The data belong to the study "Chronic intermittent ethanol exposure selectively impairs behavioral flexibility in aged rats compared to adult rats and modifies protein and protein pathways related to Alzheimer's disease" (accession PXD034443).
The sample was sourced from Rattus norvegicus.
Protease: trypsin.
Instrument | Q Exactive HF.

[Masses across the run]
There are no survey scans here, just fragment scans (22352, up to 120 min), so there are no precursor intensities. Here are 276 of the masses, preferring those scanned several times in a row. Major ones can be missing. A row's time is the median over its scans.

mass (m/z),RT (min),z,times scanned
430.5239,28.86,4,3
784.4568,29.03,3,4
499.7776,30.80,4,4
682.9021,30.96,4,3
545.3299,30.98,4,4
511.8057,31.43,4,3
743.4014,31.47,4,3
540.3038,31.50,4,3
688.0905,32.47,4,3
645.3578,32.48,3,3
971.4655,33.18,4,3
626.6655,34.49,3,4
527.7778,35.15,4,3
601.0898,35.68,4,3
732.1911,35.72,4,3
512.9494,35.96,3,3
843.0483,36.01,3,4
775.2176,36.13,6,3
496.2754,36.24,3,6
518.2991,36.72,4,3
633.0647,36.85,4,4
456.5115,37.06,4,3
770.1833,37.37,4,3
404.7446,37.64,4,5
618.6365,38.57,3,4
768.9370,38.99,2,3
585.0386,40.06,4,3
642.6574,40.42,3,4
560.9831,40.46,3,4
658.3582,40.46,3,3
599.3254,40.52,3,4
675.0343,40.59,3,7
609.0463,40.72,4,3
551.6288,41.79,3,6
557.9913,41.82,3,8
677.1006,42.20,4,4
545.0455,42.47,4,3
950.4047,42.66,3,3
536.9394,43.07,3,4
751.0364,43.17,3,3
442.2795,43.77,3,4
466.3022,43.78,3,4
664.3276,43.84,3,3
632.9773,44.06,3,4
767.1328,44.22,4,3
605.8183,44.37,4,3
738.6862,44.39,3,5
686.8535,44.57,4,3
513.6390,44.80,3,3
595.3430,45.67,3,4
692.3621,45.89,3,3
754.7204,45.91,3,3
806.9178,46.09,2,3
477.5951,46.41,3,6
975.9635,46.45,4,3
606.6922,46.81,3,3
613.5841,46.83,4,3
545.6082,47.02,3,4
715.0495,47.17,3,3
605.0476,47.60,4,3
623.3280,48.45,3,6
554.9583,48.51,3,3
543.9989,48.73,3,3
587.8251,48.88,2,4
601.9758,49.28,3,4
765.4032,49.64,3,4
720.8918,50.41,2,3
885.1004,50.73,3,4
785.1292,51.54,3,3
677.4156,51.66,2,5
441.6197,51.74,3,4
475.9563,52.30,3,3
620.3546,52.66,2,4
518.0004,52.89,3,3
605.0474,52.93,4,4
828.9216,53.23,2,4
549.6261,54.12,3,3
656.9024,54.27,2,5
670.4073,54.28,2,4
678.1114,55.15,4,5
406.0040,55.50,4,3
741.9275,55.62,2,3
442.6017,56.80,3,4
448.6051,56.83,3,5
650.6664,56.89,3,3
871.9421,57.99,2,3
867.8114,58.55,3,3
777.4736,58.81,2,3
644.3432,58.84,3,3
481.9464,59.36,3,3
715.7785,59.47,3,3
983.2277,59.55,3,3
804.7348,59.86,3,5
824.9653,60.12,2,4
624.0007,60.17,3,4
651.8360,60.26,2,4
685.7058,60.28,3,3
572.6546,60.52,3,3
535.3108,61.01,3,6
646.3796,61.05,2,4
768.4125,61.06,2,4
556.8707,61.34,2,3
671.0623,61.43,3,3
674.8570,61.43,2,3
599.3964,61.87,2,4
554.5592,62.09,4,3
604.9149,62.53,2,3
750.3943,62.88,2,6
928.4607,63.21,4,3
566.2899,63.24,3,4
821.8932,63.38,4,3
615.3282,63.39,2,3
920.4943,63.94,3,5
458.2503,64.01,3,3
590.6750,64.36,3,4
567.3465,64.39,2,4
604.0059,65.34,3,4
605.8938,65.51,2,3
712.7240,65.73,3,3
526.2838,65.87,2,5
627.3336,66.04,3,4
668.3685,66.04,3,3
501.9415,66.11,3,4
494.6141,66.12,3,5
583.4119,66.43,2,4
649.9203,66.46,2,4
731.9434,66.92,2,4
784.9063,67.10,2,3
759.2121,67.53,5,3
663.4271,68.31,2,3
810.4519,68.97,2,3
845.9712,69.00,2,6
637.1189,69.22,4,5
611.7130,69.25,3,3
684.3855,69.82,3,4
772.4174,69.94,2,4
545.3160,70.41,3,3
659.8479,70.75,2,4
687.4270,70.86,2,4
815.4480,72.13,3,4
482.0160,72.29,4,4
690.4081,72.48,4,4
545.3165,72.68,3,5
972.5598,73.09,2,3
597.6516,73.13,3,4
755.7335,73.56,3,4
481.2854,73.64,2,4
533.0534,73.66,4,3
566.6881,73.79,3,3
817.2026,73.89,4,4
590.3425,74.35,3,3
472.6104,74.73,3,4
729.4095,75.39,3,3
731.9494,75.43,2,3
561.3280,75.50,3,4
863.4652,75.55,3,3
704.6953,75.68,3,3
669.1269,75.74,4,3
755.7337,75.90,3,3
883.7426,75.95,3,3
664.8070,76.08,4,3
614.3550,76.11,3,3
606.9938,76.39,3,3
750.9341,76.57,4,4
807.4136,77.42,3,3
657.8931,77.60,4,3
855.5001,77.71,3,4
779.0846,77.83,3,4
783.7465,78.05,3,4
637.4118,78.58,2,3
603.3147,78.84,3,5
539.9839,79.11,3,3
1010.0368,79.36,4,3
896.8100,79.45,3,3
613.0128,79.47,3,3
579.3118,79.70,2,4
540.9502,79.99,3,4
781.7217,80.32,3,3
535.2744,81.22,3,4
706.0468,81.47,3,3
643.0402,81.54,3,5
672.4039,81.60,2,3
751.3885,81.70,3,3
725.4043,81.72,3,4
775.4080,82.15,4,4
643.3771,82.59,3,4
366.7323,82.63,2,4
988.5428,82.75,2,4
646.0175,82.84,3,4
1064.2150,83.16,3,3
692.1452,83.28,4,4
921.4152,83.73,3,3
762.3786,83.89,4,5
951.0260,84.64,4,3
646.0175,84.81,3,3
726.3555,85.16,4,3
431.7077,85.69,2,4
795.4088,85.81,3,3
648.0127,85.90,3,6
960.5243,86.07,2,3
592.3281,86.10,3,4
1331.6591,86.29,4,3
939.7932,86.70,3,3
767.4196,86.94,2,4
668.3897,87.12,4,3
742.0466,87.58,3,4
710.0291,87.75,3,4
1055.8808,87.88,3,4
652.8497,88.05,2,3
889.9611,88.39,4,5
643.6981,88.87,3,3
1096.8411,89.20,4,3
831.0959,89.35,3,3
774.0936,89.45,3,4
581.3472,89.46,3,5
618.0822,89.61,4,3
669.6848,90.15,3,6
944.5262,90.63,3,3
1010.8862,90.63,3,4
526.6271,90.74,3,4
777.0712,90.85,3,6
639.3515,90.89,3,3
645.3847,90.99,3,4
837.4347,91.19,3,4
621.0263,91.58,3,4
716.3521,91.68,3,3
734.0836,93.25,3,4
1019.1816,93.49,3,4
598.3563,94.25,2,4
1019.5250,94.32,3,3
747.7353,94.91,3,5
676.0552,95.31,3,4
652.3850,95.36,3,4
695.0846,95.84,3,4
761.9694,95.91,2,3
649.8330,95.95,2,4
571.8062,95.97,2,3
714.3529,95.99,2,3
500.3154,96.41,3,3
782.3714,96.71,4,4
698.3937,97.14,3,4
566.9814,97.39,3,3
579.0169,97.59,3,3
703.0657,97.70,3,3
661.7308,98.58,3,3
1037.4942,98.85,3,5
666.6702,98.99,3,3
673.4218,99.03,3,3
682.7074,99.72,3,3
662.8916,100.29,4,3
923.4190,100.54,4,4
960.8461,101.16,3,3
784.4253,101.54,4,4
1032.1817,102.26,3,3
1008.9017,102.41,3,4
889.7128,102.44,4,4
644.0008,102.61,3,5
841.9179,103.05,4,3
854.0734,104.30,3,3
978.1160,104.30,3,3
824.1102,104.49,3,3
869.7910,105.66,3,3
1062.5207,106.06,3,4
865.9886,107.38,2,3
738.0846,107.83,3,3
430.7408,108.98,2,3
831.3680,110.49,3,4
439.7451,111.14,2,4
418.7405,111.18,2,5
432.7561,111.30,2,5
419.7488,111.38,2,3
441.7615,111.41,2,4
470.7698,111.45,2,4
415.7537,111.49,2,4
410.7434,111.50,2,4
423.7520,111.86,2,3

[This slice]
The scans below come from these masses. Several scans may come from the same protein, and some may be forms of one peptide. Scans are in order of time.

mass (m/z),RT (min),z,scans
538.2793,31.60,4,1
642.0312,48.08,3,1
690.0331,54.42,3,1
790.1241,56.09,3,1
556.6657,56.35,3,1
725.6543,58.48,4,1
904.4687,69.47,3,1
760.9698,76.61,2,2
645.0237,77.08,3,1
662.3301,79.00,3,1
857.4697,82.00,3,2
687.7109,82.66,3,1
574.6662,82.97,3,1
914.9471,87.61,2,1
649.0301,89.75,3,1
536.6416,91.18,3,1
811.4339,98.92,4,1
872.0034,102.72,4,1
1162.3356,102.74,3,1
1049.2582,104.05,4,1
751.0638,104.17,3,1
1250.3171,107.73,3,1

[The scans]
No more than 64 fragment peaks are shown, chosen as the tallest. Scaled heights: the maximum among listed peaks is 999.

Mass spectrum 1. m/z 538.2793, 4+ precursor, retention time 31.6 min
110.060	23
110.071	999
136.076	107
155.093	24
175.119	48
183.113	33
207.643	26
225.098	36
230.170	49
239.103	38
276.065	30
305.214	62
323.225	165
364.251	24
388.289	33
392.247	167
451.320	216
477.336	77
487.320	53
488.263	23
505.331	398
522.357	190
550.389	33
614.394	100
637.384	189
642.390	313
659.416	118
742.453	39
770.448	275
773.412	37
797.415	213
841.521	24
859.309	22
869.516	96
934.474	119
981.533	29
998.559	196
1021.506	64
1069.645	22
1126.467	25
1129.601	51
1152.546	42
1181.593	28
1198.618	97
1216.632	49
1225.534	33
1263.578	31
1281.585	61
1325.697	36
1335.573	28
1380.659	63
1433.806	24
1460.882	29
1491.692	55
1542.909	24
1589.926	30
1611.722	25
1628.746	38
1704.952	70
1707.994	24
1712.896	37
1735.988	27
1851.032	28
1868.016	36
Ranking:
- (tmtpro)-SLHQVEMSHC(cam)DAK(tmtpro) | 0.99
Source protein: Nischarin (Nisch, Q4G017)
Matched peaks:
451.320: y1
522.357: y2
637.384: y3
797.415: y4
934.474: y5
1021.506: y6
1152.546: y7
1281.585: y8
1380.659: y9
392.247: b1
505.331: b2
642.390: b3
770.448: b4
869.516: b5
998.559: b6
1129.601: b7
1216.632: b8
1628.746: b11
1263.578: y8-H2O
1491.692: y10-NH3
487.320: b2-H2O
981.533: b6-NH3
1198.618: b8-H2O
1611.722: b11-NH3
364.251: a1
477.336: a2
614.394: a3
742.453: a4
841.521: a5
225.098: internal-SH
276.065: internal-C(cam)D
110.071: imm. H
305.214: whole tag

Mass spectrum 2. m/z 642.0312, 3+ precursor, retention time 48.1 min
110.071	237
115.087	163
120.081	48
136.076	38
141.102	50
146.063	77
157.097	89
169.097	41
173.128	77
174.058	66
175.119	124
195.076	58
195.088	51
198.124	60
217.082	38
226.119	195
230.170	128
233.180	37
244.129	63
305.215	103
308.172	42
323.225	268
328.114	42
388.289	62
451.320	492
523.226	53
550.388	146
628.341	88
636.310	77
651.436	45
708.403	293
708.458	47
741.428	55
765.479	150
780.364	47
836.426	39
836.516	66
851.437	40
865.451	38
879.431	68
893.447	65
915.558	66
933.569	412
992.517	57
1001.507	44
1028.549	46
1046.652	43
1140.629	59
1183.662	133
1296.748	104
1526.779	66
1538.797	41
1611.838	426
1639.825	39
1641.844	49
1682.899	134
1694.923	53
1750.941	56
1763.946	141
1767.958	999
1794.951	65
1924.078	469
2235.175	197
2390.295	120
Ranking:
- (tmtpro)-GK(tmtpro)EMEIPQVER | 0.55
Source protein: Major facilitator superfamily domain-containing protein 6 (Mfsd6, A6INV8), if the peptide is right
Matched peaks:
175.119: y1
628.341: y5
741.428: y6
1001.507: y8
1183.662: b5
1296.748: b6
1924.078: p
305.215: whole tag

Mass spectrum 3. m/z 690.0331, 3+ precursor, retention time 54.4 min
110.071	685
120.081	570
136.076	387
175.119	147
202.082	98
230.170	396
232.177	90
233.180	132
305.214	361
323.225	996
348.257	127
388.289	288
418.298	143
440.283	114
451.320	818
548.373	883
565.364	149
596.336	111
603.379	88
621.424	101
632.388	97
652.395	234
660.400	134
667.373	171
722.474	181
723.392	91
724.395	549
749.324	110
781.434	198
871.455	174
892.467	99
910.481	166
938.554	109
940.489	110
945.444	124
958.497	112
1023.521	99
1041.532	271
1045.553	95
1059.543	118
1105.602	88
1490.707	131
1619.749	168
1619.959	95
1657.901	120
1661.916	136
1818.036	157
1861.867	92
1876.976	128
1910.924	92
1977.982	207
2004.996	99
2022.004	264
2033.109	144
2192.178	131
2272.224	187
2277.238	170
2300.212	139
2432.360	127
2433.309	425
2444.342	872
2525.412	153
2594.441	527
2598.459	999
Ranking:
- (tmtpro)-QYAGFSTVEESNK(tmtpro) | 0.99
Source protein: Methylmalonyl-CoA mutase, mitochondrial (Mmut, D3ZKG1)
Matched peaks:
451.320: y1
565.364: y2
652.395: y3
781.434: y4
910.481: y5
596.336: b2
667.373: b3
724.395: b4
871.455: b5
958.497: b6
1059.543: b7
892.467: y5-H2O
940.489: b6-H2O
1041.532: b7-H2O
120.081: imm. F
136.076: imm. Y
305.214: whole tag

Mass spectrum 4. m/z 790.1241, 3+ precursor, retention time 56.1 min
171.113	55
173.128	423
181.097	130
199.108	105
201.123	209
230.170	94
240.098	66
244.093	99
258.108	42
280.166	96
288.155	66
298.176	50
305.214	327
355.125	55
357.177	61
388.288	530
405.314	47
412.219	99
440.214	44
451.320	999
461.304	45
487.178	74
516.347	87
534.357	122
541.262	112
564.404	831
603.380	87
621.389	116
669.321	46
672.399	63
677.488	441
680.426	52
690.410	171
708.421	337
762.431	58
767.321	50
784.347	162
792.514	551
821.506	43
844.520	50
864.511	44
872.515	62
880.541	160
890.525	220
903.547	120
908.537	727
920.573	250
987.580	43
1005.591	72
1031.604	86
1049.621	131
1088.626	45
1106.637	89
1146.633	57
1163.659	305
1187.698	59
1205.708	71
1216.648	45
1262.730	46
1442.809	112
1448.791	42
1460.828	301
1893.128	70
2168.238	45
Ranking:
- SLSSTK(tmtpro)PTVNEQDLLK(tmtpro) | 0.99
Source protein: Vacuolar protein sorting 4 homolog B (Vps4b, A0ABK0L781)
Matched peaks:
451.320: y1
564.404: y2
677.488: y3
792.514: y4
920.573: y5
1049.621: y6
1163.659: y7
1262.730: y8
1460.828: y10
1893.128: y11
2168.238: y14
201.123: b2
288.155: b3
908.537: b6
1005.591: b7
1106.637: b8
1205.708: b9
1448.791: b11
903.547: y5-NH3
1031.604: y6-H2O
1146.633: y7-NH3
1442.809: y10-H2O
357.177: b4-H2O
890.525: b6-H2O
987.580: b7-H2O
1088.626: b8-H2O
1187.698: b9-H2O
173.128: a2
880.541: a6
171.113: internal-PT-CO
181.097: internal-PT-H2O
199.108: internal-PT
240.098: internal-EQ-H2O
244.093: internal-NE
258.108: internal-EQ
280.166: internal-PTV-H2O
298.176: internal-PTV
412.219: internal-PTVN
487.178: internal-NEQD
516.347: internal-TK(tmtpro)-H2O
534.357: internal-TK(tmtpro)
541.262: internal-PTVNE
603.380: internal-STK(tmtpro)-H2O
621.389: internal-STK(tmtpro)
669.321: internal-PTVNEQ
708.421: internal-SSTK(tmtpro)
305.214: whole tag

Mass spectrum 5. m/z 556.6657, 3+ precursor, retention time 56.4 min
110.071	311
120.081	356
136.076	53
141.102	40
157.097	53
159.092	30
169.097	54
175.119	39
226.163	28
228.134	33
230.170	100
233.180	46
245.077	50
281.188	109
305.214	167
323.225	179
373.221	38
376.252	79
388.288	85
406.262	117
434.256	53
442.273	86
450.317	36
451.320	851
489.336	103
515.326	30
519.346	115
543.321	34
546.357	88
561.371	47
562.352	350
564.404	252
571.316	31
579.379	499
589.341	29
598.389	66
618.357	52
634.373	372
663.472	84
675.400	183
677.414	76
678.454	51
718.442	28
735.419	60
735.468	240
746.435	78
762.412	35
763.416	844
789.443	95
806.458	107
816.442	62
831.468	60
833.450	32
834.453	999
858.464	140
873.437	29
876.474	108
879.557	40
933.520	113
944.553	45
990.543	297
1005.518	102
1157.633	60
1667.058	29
Ranking:
- (tmtpro)-TLDEAVGVQK(tmtpro) | 0.99
Source protein: Ribosomal protein S6 kinase related (Bltp2, F1LSX1)
Matched peaks:
451.320: y1
226.163: y1 2+
579.379: y2
735.468: y4
406.262: b1
519.346: b2
634.373: b3
763.416: b4
834.453: b5
933.520: b6
990.543: b7
561.371: y2-H2O
562.352: y2-NH3
718.442: y4-NH3
816.442: b5-H2O
735.419: a4
806.458: a5
157.097: internal-VG
228.134: internal-VQ
245.077: internal-DE
305.214: whole tag

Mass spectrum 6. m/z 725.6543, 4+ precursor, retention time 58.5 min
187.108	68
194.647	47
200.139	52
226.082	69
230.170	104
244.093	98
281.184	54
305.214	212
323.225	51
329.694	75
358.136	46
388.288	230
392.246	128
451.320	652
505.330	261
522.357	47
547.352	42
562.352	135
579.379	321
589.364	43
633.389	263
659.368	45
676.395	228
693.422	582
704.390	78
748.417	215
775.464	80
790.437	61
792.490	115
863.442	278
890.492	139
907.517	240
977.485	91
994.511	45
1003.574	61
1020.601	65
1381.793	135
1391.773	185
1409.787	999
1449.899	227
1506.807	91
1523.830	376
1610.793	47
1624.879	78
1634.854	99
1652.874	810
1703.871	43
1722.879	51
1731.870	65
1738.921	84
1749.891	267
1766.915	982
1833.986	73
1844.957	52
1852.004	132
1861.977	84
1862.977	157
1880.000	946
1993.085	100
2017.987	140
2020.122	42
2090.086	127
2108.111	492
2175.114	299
Ranking:
- (tmtpro)-SLQDDNK(tmtpro)NENLLDVNQK(tmtpro) | 0.99
Source protein: Ribosomal protein S6 kinase related (Bltp2, F1LSX1)
Matched peaks:
451.320: y1
579.379: y2
693.422: y3
792.490: y4
907.517: y5
1020.601: y6
392.246: b1
505.330: b2
633.389: b3
748.417: b4
863.442: b5
977.485: b6
1409.787: b7
1523.830: b8
1652.874: b9
1766.915: b10
1880.000: b11
1993.085: b12
2108.111: b13
562.352: y2-NH3
676.395: y3-NH3
775.464: y4-NH3
890.492: y5-NH3
1003.574: y6-NH3
2020.122: y12-NH3
1391.773: b7-H2O
1506.807: b8-NH3
1634.854: b9-H2O
1749.891: b10-NH3
1861.977: b11-H2O
1862.977: b11-NH3
2090.086: b13-H2O
1381.793: a7
1624.879: a9
1738.921: a10
1852.004: a11
244.093: internal-QD
358.136: internal-NEN
547.352: internal-NK(tmtpro)
790.437: internal-NK(tmtpro)NE
305.214: whole tag

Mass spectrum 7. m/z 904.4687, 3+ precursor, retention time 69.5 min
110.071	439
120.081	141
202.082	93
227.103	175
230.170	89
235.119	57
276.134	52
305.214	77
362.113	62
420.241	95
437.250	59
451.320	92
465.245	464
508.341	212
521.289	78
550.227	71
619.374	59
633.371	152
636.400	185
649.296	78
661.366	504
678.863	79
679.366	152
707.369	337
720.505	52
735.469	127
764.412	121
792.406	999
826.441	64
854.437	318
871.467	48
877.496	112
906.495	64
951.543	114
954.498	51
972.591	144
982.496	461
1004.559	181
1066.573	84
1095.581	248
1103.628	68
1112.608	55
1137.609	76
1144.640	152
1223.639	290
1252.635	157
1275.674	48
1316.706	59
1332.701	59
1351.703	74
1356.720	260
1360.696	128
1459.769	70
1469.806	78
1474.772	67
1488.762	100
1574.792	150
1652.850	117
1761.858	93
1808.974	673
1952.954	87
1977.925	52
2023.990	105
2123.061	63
Ranking:
- (tmtpro)-DTWFQLQHVDADSEVQGK(tmtpro) | 0.99
Source protein: Ras GTPase-activating protein 3 (Rasa3, Q9QYJ2)
Matched peaks:
451.320: y1
508.341: y2
636.400: y3
735.469: y4
951.543: y6
1066.573: y7
1137.609: y8
1252.635: y9
1351.703: y10
1488.762: y11
420.241: b1
521.289: b2
707.369: b3
854.437: b4
982.496: b5
1095.581: b6
1223.639: b7
1360.696: b8
1459.769: b9
1574.792: b10
619.374: y3-NH3
826.441: a4
954.498: a5
1332.701: a8
276.134: internal-FQ
110.071: imm. H
120.081: imm. F
305.214: whole tag

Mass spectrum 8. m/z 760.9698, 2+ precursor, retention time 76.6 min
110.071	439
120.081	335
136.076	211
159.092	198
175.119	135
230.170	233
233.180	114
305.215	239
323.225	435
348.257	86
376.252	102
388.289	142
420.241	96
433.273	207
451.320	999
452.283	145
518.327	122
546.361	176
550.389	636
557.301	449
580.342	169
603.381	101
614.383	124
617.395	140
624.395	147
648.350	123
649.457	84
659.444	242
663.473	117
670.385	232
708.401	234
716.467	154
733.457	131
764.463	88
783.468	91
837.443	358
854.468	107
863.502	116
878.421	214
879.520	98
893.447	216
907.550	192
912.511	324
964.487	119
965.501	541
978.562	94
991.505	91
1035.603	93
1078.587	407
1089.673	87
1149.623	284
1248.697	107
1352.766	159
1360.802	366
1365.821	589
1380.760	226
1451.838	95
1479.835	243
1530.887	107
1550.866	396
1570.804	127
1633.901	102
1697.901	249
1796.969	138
Ranking:
- (tmtpro)-QLLTFYK(tmtpro) | 0.95
Source protein: Nischarin (Nisch, Q4G017)
Matched peaks:
451.320: y1
614.383: y2
433.273: b1
546.361: b2
659.444: b3
907.550: b5
120.081: imm. F
136.076: imm. Y
305.215: whole tag

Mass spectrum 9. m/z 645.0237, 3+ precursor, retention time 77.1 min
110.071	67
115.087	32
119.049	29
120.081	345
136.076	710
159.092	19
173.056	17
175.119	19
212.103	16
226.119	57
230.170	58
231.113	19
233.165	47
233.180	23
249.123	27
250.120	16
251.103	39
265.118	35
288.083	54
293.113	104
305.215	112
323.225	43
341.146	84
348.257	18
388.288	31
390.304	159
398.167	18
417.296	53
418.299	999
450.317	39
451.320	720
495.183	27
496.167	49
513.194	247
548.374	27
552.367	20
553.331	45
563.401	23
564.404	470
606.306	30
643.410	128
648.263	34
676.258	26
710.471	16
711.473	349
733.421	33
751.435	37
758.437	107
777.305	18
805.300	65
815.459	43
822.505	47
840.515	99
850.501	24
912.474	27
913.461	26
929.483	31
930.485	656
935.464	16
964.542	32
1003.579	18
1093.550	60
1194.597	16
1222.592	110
Ranking:
- (tmtpro)-IPQDGDYEFLK(tmtpro) | 0.99
Source protein: non-specific serine/threonine protein kinase (Stk4, A0A8I5Y708)
Matched peaks:
451.320: y1
564.404: y2
711.473: y3
840.515: y4
1003.579: y5
418.299: b1
643.410: b3
758.437: b4
815.459: b5
930.485: b6
1093.550: b7
1222.592: b8
822.505: y4-H2O
912.474: b6-H2O
913.461: b6-NH3
390.304: a1
1194.597: a8
173.056: internal-DG
226.119: internal-PQ
265.118: internal-YE-CO
288.083: internal-DGD
293.113: internal-YE
341.146: internal-PQD
398.167: internal-PQDG
513.194: internal-PQDGD
676.258: internal-PQDGDY
120.081: imm. F
136.076: imm. Y
305.215: whole tag

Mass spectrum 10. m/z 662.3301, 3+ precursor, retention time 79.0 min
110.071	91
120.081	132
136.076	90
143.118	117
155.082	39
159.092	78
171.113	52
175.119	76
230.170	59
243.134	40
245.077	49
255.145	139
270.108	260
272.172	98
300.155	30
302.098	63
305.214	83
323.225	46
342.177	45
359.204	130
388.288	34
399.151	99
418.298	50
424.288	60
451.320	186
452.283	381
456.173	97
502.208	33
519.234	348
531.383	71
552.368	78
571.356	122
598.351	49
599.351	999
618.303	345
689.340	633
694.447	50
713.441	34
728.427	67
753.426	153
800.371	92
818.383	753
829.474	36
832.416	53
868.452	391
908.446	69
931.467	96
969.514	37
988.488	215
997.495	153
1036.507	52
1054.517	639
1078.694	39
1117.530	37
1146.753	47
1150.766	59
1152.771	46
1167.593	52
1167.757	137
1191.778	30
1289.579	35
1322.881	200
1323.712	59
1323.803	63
Ranking:
- (tmtpro)-FFPGDEGLEAVC(cam)SPR | 0.99
Source protein: Ribosomal protein S6 kinase C1 (Rps6kc1, A0ABK0LCX5)
Matched peaks:
175.119: y1
272.172: y2
359.204: y3
519.234: y4
618.303: y5
689.340: y6
818.383: y7
931.467: y8
988.488: y9
1117.530: y10
1289.579: y12
452.283: b1
599.351: b2
753.426: b4
868.452: b5
997.495: b6
1054.517: b7
1167.593: b8
255.145: y2-NH3
342.177: y3-NH3
502.208: y4-NH3
800.371: y7-H2O
1036.507: b7-H2O
424.288: a1
571.356: a2
143.118: internal-GL-CO
155.082: internal-PG
171.113: internal-GL
243.134: internal-LE
245.077: internal-DE
270.108: internal-PGD
300.155: internal-EGL
302.098: internal-GDE
399.151: internal-PGDE
456.173: internal-PGDEG
120.081: imm. F
305.214: whole tag

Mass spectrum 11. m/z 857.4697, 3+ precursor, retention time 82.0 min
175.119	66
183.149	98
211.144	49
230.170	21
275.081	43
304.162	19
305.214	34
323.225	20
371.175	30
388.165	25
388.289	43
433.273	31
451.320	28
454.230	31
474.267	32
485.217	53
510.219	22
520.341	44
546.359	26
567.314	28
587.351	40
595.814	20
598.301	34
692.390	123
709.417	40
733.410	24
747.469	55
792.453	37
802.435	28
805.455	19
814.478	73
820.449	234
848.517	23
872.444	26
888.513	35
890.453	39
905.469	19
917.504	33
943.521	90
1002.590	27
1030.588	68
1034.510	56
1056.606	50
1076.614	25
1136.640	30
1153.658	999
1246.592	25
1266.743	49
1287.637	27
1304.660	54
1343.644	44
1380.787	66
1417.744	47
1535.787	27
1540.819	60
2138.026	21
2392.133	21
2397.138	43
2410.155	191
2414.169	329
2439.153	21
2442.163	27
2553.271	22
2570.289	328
Ranking:
- SK(tmtpro)GDQPLC(cam)NIPIENILAVER | 0.99
Source protein: Ras GTPase-activating protein 3 (Rasa3, Q9QYJ2)
Matched peaks:
175.119: y1
304.162: y2
474.267: y4
587.351: y5
814.478: y7
943.521: y8
1056.606: y9
1153.658: y10
1266.743: y11
1380.787: y12
1540.819: y13
520.341: b2
692.390: b4
820.449: b5
917.504: b6
1030.588: b7
595.814: b8 2+
1304.660: b9
1417.744: b10
1136.640: y10-NH3
802.435: b5-H2O
1287.637: b9-NH3
792.453: a5
1002.590: a7
183.149: internal-PL-CO
211.144: internal-PL
275.081: internal-C(cam)N
371.175: internal-PLC(cam)
388.165: internal-LC(cam)N
454.230: internal-DQPL
485.217: internal-PLC(cam)N
567.314: internal-PIENI
598.301: internal-PLC(cam)NI
305.214: whole tag

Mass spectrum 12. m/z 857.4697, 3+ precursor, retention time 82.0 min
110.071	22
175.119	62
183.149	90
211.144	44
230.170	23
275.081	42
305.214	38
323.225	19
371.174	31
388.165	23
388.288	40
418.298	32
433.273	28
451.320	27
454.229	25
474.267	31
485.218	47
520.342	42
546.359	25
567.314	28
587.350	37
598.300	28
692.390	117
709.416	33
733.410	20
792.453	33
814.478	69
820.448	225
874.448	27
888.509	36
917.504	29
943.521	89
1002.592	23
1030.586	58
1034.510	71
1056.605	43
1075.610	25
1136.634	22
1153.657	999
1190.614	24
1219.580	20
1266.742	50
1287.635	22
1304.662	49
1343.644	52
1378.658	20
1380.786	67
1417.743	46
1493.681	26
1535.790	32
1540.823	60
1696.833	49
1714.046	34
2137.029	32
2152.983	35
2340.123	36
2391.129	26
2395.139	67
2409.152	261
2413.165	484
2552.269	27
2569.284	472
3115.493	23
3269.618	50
Same precursor as scan 11 and at about the same time. The peaks in common include scan 11's y5, y7, y8, y9, y10, y11, y12 and y13.
Ranking:
- SK(tmtpro)GDQPLC(cam)NIPIENILAVER | 0.99
Source protein: Ras GTPase-activating protein 3 (Rasa3, Q9QYJ2)
Matched peaks:
175.119: y1
474.267: y4
587.350: y5
814.478: y7
943.521: y8
1056.605: y9
1153.657: y10
1266.742: y11
1380.786: y12
1540.823: y13
520.342: b2
692.390: b4
820.448: b5
917.504: b6
1030.586: b7
1190.614: b8
1304.662: b9
1417.743: b10
1136.634: y10-NH3
1287.635: b9-NH3
792.453: a5
1002.592: a7
183.149: internal-PL-CO
211.144: internal-PL
275.081: internal-C(cam)N
371.174: internal-PLC(cam)
388.165: internal-LC(cam)N
454.229: internal-DQPL
485.218: internal-PLC(cam)N
567.314: internal-PIENI
598.300: internal-PLC(cam)NI
305.214: whole tag

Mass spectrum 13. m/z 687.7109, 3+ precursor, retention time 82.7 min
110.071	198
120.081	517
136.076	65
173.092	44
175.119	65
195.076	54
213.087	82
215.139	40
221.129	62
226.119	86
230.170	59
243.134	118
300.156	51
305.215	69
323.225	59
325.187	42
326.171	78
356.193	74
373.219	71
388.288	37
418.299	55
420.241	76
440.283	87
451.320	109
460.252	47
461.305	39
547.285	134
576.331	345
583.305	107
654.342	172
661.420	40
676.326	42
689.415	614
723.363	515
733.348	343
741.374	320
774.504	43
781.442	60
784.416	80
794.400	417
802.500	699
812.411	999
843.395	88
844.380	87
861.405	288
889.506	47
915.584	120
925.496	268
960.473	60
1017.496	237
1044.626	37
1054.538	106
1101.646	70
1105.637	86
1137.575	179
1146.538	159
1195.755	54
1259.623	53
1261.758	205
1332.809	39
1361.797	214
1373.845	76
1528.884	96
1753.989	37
Ranking:
- (tmtpro)-GVDLLLEGVQGESSPTR | 0.99
Source protein: Ribosomal protein S6 kinase C1 (Rps6kc1, A0ABK0LCX5)
Matched peaks:
175.119: y1
373.219: y3
460.252: y4
547.285: y5
676.326: y6
733.348: y7
861.405: y8
960.473: y9
1017.496: y10
1146.538: y11
1259.623: y12
461.305: b2
576.331: b3
689.415: b4
802.500: b5
915.584: b6
1044.626: b7
1101.646: b8
356.193: y3-NH3
843.395: y8-H2O
844.380: y8-NH3
661.420: a4
774.504: a5
300.156: internal-LEG
305.215: whole tag

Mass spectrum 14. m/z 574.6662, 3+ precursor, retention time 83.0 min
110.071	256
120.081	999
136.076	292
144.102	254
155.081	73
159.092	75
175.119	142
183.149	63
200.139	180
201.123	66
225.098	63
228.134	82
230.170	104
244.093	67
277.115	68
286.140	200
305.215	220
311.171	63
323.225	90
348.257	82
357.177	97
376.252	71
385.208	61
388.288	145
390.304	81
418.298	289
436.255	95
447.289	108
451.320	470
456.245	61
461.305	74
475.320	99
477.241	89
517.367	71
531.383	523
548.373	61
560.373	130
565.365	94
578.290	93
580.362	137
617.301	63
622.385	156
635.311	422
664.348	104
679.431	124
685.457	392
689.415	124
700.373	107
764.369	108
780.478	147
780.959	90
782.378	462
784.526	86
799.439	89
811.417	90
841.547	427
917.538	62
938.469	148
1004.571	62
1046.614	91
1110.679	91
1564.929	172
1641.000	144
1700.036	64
Ranking:
- (tmtpro)-LLPGVGVFGTGSSAR | 0.99
Source protein: Glucose-fructose oxidoreductase domain-containing protein 2 (Gfod2, F7EU20)
Matched peaks:
175.119: y1
477.241: y5
578.290: y6
635.311: y7
782.378: y8
938.469: y10
418.298: b1
531.383: b2
685.457: b4
784.526: b5
841.547: b6
617.301: y7-H2O
764.369: y8-H2O
390.304: a1
155.081: internal-PG
311.171: internal-PGVG
120.081: imm. F
305.215: whole tag

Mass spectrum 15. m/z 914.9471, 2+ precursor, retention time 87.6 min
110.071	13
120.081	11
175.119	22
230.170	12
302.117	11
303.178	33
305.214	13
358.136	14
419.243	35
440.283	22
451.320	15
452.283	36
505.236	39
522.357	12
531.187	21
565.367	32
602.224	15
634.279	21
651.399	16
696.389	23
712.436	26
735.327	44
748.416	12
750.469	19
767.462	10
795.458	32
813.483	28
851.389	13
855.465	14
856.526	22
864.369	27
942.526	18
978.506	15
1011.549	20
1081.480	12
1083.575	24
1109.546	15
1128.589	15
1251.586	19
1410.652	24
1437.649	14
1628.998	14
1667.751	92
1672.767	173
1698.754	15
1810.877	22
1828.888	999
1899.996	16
Ranking:
- (tmtpro)-SGEGITEMWDIMR | 0.90
Source protein: Metabolism of cobalamin associated A (Mmaa, A0ABK0LT57)
Matched peaks:
175.119: y1
419.243: y3
851.389: y6
1081.480: y8
1251.586: y10
1437.649: y12
748.416: b5
978.506: b7
1109.546: b8
1410.652: b10
1828.888: p
305.214: whole tag

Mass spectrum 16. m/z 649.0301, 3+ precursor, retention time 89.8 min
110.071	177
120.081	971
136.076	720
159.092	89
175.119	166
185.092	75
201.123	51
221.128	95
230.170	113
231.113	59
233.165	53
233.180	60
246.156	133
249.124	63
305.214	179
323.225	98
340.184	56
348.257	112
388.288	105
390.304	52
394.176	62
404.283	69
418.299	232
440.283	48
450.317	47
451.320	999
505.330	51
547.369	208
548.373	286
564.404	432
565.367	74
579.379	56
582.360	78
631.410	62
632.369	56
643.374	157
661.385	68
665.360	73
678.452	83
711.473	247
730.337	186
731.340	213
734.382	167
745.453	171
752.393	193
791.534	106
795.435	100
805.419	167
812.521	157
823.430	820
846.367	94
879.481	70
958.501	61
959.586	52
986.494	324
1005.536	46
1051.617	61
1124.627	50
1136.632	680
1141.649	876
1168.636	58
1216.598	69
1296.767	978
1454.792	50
Ranking:
- (tmtpro)-LSC(cam)SAYFTFLK(tmtpro) | 0.99
Source protein: Serine/threonine-protein kinase SMG1 (Smg1, A0A8I6GK52)
Matched peaks:
451.320: y1
564.404: y2
711.473: y3
812.521: y4
959.586: y5
418.299: b1
505.330: b2
665.360: b3
752.393: b4
823.430: b5
986.494: b6
734.382: b4-H2O
805.419: b5-H2O
1216.598: b8-H2O
390.304: a1
795.435: a5
958.501: a6
221.128: internal-FT-CO
231.113: internal-FT-H2O
249.124: internal-FT
120.081: imm. F
136.076: imm. Y
305.214: whole tag

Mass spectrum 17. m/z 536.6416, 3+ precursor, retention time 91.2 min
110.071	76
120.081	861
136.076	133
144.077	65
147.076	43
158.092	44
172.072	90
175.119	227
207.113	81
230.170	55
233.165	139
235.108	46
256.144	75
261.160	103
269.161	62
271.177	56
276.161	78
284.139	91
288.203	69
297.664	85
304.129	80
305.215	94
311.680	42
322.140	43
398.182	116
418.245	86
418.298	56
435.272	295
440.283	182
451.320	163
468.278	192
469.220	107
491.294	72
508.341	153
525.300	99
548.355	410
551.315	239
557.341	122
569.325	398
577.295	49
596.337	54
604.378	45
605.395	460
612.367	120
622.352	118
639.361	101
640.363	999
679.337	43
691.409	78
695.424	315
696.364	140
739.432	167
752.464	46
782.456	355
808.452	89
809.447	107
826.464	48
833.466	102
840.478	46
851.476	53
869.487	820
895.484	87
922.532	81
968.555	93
Ranking:
- (tmtpro)-YTAVSSFIFLR | 0.99
Source protein: Ras GTPase-activating protein 3 (Rasa3, Q9QYJ2)
Matched peaks:
175.119: y1
288.203: y2
435.272: y3
548.355: y4
695.424: y5
782.456: y6
869.487: y7
968.555: y8
468.278: b1
569.325: b2
640.363: b3
739.432: b4
826.464: b5
158.092: y1-NH3
271.177: y2-NH3
418.245: y3-NH3
851.476: y7-H2O
551.315: b2-H2O
622.352: b3-H2O
808.452: b5-H2O
895.484: b6-H2O
440.283: a1
612.367: a3
207.113: internal-SF-CO
233.165: internal-FI-CO
235.108: internal-SF
261.160: internal-FI
304.129: internal-SSF-H2O
322.140: internal-SSF
120.081: imm. F
136.076: imm. Y
305.215: whole tag

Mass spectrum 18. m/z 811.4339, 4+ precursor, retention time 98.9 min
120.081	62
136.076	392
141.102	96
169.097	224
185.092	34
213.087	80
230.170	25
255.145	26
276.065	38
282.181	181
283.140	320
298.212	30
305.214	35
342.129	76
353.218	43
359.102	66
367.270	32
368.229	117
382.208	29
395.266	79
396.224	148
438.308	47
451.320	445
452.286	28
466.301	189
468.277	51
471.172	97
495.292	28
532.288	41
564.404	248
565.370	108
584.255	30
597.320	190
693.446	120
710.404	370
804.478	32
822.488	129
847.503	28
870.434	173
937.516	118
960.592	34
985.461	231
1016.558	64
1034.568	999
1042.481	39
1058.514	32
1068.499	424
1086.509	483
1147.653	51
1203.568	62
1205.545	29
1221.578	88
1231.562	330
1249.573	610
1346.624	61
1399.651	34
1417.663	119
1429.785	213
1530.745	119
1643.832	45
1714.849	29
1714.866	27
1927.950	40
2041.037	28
Ranking:
- (tmtpro)-YELC(cam)DTYPALLAVPANIPDEELK(tmtpro) | 0.99
Source protein: Phosphatidylinositol-3,5-bisphosphate 3-phosphatase MTMR2 (Mtmr2, A6JN73)
Matched peaks:
451.320: y1
564.404: y2
693.446: y3
822.488: y4
937.516: y5
1034.568: y6
1147.653: y7
1429.785: y10
468.277: b1
597.320: b2
710.404: b3
870.434: b4
985.461: b5
1086.509: b6
1249.573: b7
1346.624: b8
1417.663: b9
1530.745: b10
1643.832: b11
1714.866: b12
804.478: y4-H2O
1016.558: y6-H2O
1068.499: b6-H2O
1231.562: b7-H2O
1399.651: b9-H2O
1058.514: a6
1221.578: a7
141.102: internal-PA-CO
169.097: internal-PA
185.092: internal-PD-CO
213.087: internal-PD
276.065: internal-C(cam)D
282.181: internal-PAL
283.140: internal-PAN
298.212: internal-ALL
342.129: internal-PDE
382.208: internal-VPAN
395.266: internal-PALL
396.224: internal-PANI
466.301: internal-PALLA
471.172: internal-PDEE
565.370: internal-PALLAV
584.255: internal-PDEEL
136.076: imm. Y
305.214: whole tag

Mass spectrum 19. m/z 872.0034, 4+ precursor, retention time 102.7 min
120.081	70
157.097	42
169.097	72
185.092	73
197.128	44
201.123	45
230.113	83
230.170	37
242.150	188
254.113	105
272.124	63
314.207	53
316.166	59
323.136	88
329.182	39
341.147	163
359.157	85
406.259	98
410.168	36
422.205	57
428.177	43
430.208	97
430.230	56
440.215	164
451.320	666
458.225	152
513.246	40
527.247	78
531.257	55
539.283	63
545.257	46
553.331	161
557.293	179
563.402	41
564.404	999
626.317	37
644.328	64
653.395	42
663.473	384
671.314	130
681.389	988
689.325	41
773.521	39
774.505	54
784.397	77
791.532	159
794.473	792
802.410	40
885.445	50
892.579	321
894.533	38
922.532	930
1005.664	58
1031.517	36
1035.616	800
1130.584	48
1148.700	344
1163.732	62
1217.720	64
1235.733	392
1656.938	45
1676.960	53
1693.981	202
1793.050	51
Ranking:
- (tmtpro)-TFQLQLLSPSSSVVPAFNTGTITQVIK(tmtpro) | 0.99
Source protein: AP-1 complex subunit gamma (Ap1g1, A0A8I5Y697)
Matched peaks:
451.320: y1
564.404: y2
663.473: y3
791.532: y4
892.579: y5
1005.664: y6
1163.732: y8
1693.981: y13
1793.050: y14
406.259: b1
553.331: b2
681.389: b3
794.473: b4
922.532: b5
1035.616: b6
1148.700: b7
1235.733: b8
773.521: y4-H2O
774.505: y4-NH3
1676.960: y13-NH3
1217.720: b8-H2O
653.395: a3
894.533: a5
157.097: internal-SP-CO
169.097: internal-PA
185.092: internal-SP
197.128: internal-VP
201.123: internal-LS
230.113: internal-TQ
242.150: internal-QL
254.113: internal-SPS-H2O
272.124: internal-SPS
314.207: internal-LLS
316.166: internal-PAF
329.182: internal-TQV
359.157: internal-SPSS
430.208: internal-PAFN
458.225: internal-PSSSV
531.257: internal-PAFNT
557.293: internal-PSSSVV
120.081: imm. F

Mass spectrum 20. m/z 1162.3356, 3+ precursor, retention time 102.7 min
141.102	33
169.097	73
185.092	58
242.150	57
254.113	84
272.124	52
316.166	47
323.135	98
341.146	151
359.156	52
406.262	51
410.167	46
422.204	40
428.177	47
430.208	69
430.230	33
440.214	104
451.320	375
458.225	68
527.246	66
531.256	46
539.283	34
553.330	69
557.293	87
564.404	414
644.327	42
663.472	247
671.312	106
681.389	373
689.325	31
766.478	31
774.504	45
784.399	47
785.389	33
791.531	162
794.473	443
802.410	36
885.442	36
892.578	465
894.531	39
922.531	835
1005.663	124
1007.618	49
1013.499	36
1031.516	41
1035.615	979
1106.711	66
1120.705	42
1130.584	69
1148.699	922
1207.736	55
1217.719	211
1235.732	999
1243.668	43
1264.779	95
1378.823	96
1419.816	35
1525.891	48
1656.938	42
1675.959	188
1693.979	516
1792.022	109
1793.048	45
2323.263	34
Same neutral mass as scan 19, in a different charge state and at about the same time. Recurring here: that scan's y1, y2, y3, y4, y5, y6, y13 and y14.
Ranking:
- (tmtpro)-TFQLQLLSPSSSVVPAFNTGTITQVIK(tmtpro) | 0.99
Source protein: AP-1 complex subunit gamma (Ap1g1, A0A8I5Y697)
Matched peaks:
451.320: y1
564.404: y2
663.472: y3
791.531: y4
892.578: y5
1005.663: y6
1106.711: y7
1264.779: y9
1378.823: y10
1525.891: y11
1693.979: y13
1793.048: y14
406.262: b1
553.330: b2
681.389: b3
794.473: b4
922.531: b5
1035.615: b6
1148.699: b7
1235.732: b8
1419.816: b10
1792.022: b14
774.504: y4-NH3
1675.959: y13-H2O
1217.719: b8-H2O
766.478: a4
894.531: a5
1007.618: a6
1120.705: a7
1207.736: a8
141.102: internal-PA-CO
169.097: internal-PA
185.092: internal-SP
242.150: internal-QL
254.113: internal-SPS-H2O
272.124: internal-SPS
316.166: internal-PAF
359.156: internal-SPSS
430.208: internal-PAFN
458.225: internal-PSSSV
531.256: internal-PAFNT
557.293: internal-PSSSVV

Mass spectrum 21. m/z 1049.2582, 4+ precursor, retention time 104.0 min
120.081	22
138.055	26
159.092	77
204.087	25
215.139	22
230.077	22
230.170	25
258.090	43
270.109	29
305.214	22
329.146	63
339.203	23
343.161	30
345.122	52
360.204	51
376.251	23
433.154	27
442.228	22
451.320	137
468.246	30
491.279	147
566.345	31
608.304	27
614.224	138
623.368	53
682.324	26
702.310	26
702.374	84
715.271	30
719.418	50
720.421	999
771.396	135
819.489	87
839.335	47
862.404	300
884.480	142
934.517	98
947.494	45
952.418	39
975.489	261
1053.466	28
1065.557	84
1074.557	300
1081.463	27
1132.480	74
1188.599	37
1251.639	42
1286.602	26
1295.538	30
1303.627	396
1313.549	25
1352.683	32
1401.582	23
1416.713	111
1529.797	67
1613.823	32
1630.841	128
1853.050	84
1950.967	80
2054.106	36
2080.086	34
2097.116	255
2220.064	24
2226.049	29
Ranking:
- (tmtpro)-ADPNC(cam)IVNDLLTPC(cam)SPGDPGAIEMTWMDVPGDK(tmtpro) | 0.99
Source protein: Vacuolar protein sorting 4 homolog B (Vps4b, A0ABK0L781)
Matched peaks:
451.320: y1
566.345: y2
623.368: y3
720.421: y4
819.489: y5
934.517: y6
1065.557: y7
1251.639: y8
1352.683: y9
1950.967: y15
2220.064: y18
376.251: b1
491.279: b2
702.374: b4
862.404: b5
975.489: b6
1074.557: b7
1188.599: b8
1303.627: b9
1416.713: b10
1529.797: b11
1630.841: b12
1286.602: b9-NH3
1613.823: b12-NH3
2226.049: b18-H2O
947.494: a6
215.139: internal-LT
230.077: internal-ND
258.090: internal-PC(cam)
270.109: internal-PGD
329.146: internal-VND
339.203: internal-PGAI
343.161: internal-NDL
345.122: internal-PC(cam)S
433.154: internal-WMD
442.228: internal-IVND
468.246: internal-PGAIE
614.224: internal-PC(cam)SPGD
159.092: imm. W
305.214: whole tag

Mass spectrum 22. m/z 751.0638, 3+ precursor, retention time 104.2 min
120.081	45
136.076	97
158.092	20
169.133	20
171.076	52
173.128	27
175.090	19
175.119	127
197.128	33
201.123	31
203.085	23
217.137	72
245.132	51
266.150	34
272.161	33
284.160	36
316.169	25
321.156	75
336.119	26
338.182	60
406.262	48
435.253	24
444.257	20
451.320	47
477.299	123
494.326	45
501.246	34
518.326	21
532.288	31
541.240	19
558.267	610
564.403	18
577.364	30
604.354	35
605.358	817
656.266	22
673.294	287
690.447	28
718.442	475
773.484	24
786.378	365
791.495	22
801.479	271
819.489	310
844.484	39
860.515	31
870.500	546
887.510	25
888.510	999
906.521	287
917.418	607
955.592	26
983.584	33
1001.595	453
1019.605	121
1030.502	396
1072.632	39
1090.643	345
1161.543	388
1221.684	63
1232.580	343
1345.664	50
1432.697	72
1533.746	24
Ranking:
- (tmtpro)-TAQLTSLAMLMLDGYYR | 0.99
Source protein: Phosphatidylinositol-3,5-bisphosphate 3-phosphatase MTMR2 (Mtmr2, A6JN73)
Matched peaks:
175.119: y1
338.182: y2
501.246: y3
558.267: y4
673.294: y5
786.378: y6
917.418: y7
1030.502: y8
1161.543: y9
1232.580: y10
1345.664: y11
1432.697: y12
1533.746: y13
406.262: b1
477.299: b2
605.358: b3
718.442: b4
819.489: b5
906.521: b6
1019.605: b7
1090.643: b8
1221.684: b9
158.092: y1-NH3
321.156: y2-NH3
541.240: y4-NH3
656.266: y5-NH3
801.479: b5-H2O
888.510: b6-H2O
1001.595: b7-H2O
1072.632: b8-H2O
577.364: a3
690.447: a4
791.495: a5
173.128: internal-SL-CO
175.090: internal-AM-CO
201.123: internal-SL
203.085: internal-AM
217.137: internal-ML-CO
245.132: internal-ML
272.161: internal-SLA
316.169: internal-LAM
336.119: internal-DGY
136.076: imm. Y

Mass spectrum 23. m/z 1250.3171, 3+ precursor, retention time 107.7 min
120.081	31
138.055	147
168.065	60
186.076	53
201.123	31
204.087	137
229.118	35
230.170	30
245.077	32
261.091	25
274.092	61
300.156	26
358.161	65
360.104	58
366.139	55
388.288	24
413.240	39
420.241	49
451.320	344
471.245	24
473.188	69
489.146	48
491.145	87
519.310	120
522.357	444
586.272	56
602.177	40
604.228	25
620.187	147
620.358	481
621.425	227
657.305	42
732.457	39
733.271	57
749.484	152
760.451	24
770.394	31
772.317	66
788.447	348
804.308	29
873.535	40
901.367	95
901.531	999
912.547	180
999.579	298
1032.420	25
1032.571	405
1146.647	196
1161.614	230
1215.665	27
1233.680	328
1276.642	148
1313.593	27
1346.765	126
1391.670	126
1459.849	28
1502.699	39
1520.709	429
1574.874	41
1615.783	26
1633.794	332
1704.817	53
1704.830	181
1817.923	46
Ranking:
- (tmtpro)-DVTPAIMEDDELALDLEDLLSFSYQVAK(tmtpro) | 0.99
Source protein: Mast/stem cell growth factor receptor (Kit, Q63116)
Matched peaks:
451.320: y1
522.357: y2
621.425: y3
749.484: y4
912.547: y5
999.579: y6
1146.647: y7
1233.680: y8
1346.765: y9
1459.849: y10
1574.874: y11
420.241: b1
519.310: b2
620.358: b3
788.447: b5
901.531: b6
1032.571: b7
1161.614: b8
1276.642: b9
1391.670: b10
1520.709: b11
1633.794: b12
1704.830: b13
1817.923: b14
732.457: y4-NH3
1215.665: y8-H2O
1502.699: b11-H2O
1615.783: b12-H2O
760.451: a5
873.535: a6
201.123: internal-VT
229.118: internal-LD
245.077: internal-ED
261.091: internal-ME
300.156: internal-ALD
358.161: internal-DEL
360.104: internal-EDD
413.240: internal-LALD
471.245: internal-LDLE
473.188: internal-DDEL
489.146: internal-EDDE
491.145: internal-MEDD
120.081: imm. F

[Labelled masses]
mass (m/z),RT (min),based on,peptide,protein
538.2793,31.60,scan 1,(tmtpro)-SLHQVEMSHC(cam)DAK(tmtpro),Nisch
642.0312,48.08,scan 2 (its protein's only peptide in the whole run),(tmtpro)-GK(tmtpro)EMEIPQVER (uncertain),"Mfsd6, if the peptide is right (rests on one peptide)"
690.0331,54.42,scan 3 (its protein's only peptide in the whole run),(tmtpro)-QYAGFSTVEESNK(tmtpro),Mmut (rests on one peptide)
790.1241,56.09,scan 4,SLSSTK(tmtpro)PTVNEQDLLK(tmtpro),Vps4b
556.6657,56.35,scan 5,(tmtpro)-TLDEAVGVQK(tmtpro),Bltp2
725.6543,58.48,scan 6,(tmtpro)-SLQDDNK(tmtpro)NENLLDVNQK(tmtpro),Bltp2
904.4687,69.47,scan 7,(tmtpro)-DTWFQLQHVDADSEVQGK(tmtpro),Rasa3
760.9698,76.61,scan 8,(tmtpro)-QLLTFYK(tmtpro),Nisch
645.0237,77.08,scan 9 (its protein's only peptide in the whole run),(tmtpro)-IPQDGDYEFLK(tmtpro),Stk4 (rests on one peptide)
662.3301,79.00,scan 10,(tmtpro)-FFPGDEGLEAVC(cam)SPR,Rps6kc1
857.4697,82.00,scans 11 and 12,SK(tmtpro)GDQPLC(cam)NIPIENILAVER,Rasa3
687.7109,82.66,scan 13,(tmtpro)-GVDLLLEGVQGESSPTR,Rps6kc1
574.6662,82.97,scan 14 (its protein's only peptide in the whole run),(tmtpro)-LLPGVGVFGTGSSAR,Gfod2 (rests on one peptide)
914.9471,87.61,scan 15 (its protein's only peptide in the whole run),(tmtpro)-SGEGITEMWDIMR,Mmaa (rests on one peptide)
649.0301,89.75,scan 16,(tmtpro)-LSC(cam)SAYFTFLK(tmtpro),Smg1
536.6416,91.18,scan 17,(tmtpro)-YTAVSSFIFLR,Rasa3
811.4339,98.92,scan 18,(tmtpro)-YELC(cam)DTYPALLAVPANIPDEELK(tmtpro),Mtmr2
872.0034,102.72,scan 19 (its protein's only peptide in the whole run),(tmtpro)-TFQLQLLSPSSSVVPAFNTGTITQVIK(tmtpro),Ap1g1 (rests on one peptide)
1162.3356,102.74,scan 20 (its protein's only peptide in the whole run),(tmtpro)-TFQLQLLSPSSSVVPAFNTGTITQVIK(tmtpro),Ap1g1 (rests on one peptide)
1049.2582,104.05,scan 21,(tmtpro)-ADPNC(cam)IVNDLLTPC(cam)SPGDPGAIEMTWMDVPGDK(tmtpro),Vps4b
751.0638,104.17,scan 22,(tmtpro)-TAQLTSLAMLMLDGYYR,Mtmr2
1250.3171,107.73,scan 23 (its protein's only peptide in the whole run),(tmtpro)-DVTPAIMEDDELALDLEDLLSFSYQVAK(tmtpro),Kit (rests on one peptide)

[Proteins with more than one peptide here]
- Scans 1 and 8: 2 peptides of Nischarin (Nisch, Q4G017). These scans cover residues 219-231 and 835-841 of its 1502 residues.
- Scans 4 and 21: 2 peptides of Vacuolar protein sorting 4 homolog B (Vps4b, A0ABK0L781). These scans cover residues 388-420 and 434-449 of its 461 residues.
- Scans 5 and 6: 2 peptides of Ribosomal protein S6 kinase related (Bltp2, F1LSX1). These scans cover residues 837-846 and 1841-1857 of its 2234 residues.
- Scans 7, 11, 12 and 17: 3 peptides of Ras GTPase-activating protein 3 (Rasa3, Q9QYJ2). These scans cover residues 109-126, 475-485 and 615-634 of its 834 residues.
- Scans 10 and 13: 2 peptides of Ribosomal protein S6 kinase C1 (Rps6kc1, A0ABK0LCX5). These scans cover residues 268-284 and 566-580 of its 963 residues.
- Scans 18 and 22: 2 peptides of Phosphatidylinositol-3,5-bisphosphate 3-phosphatase MTMR2 (Mtmr2, A6JN73). These scans cover residues 234-256 and 424-440 of its 643 residues.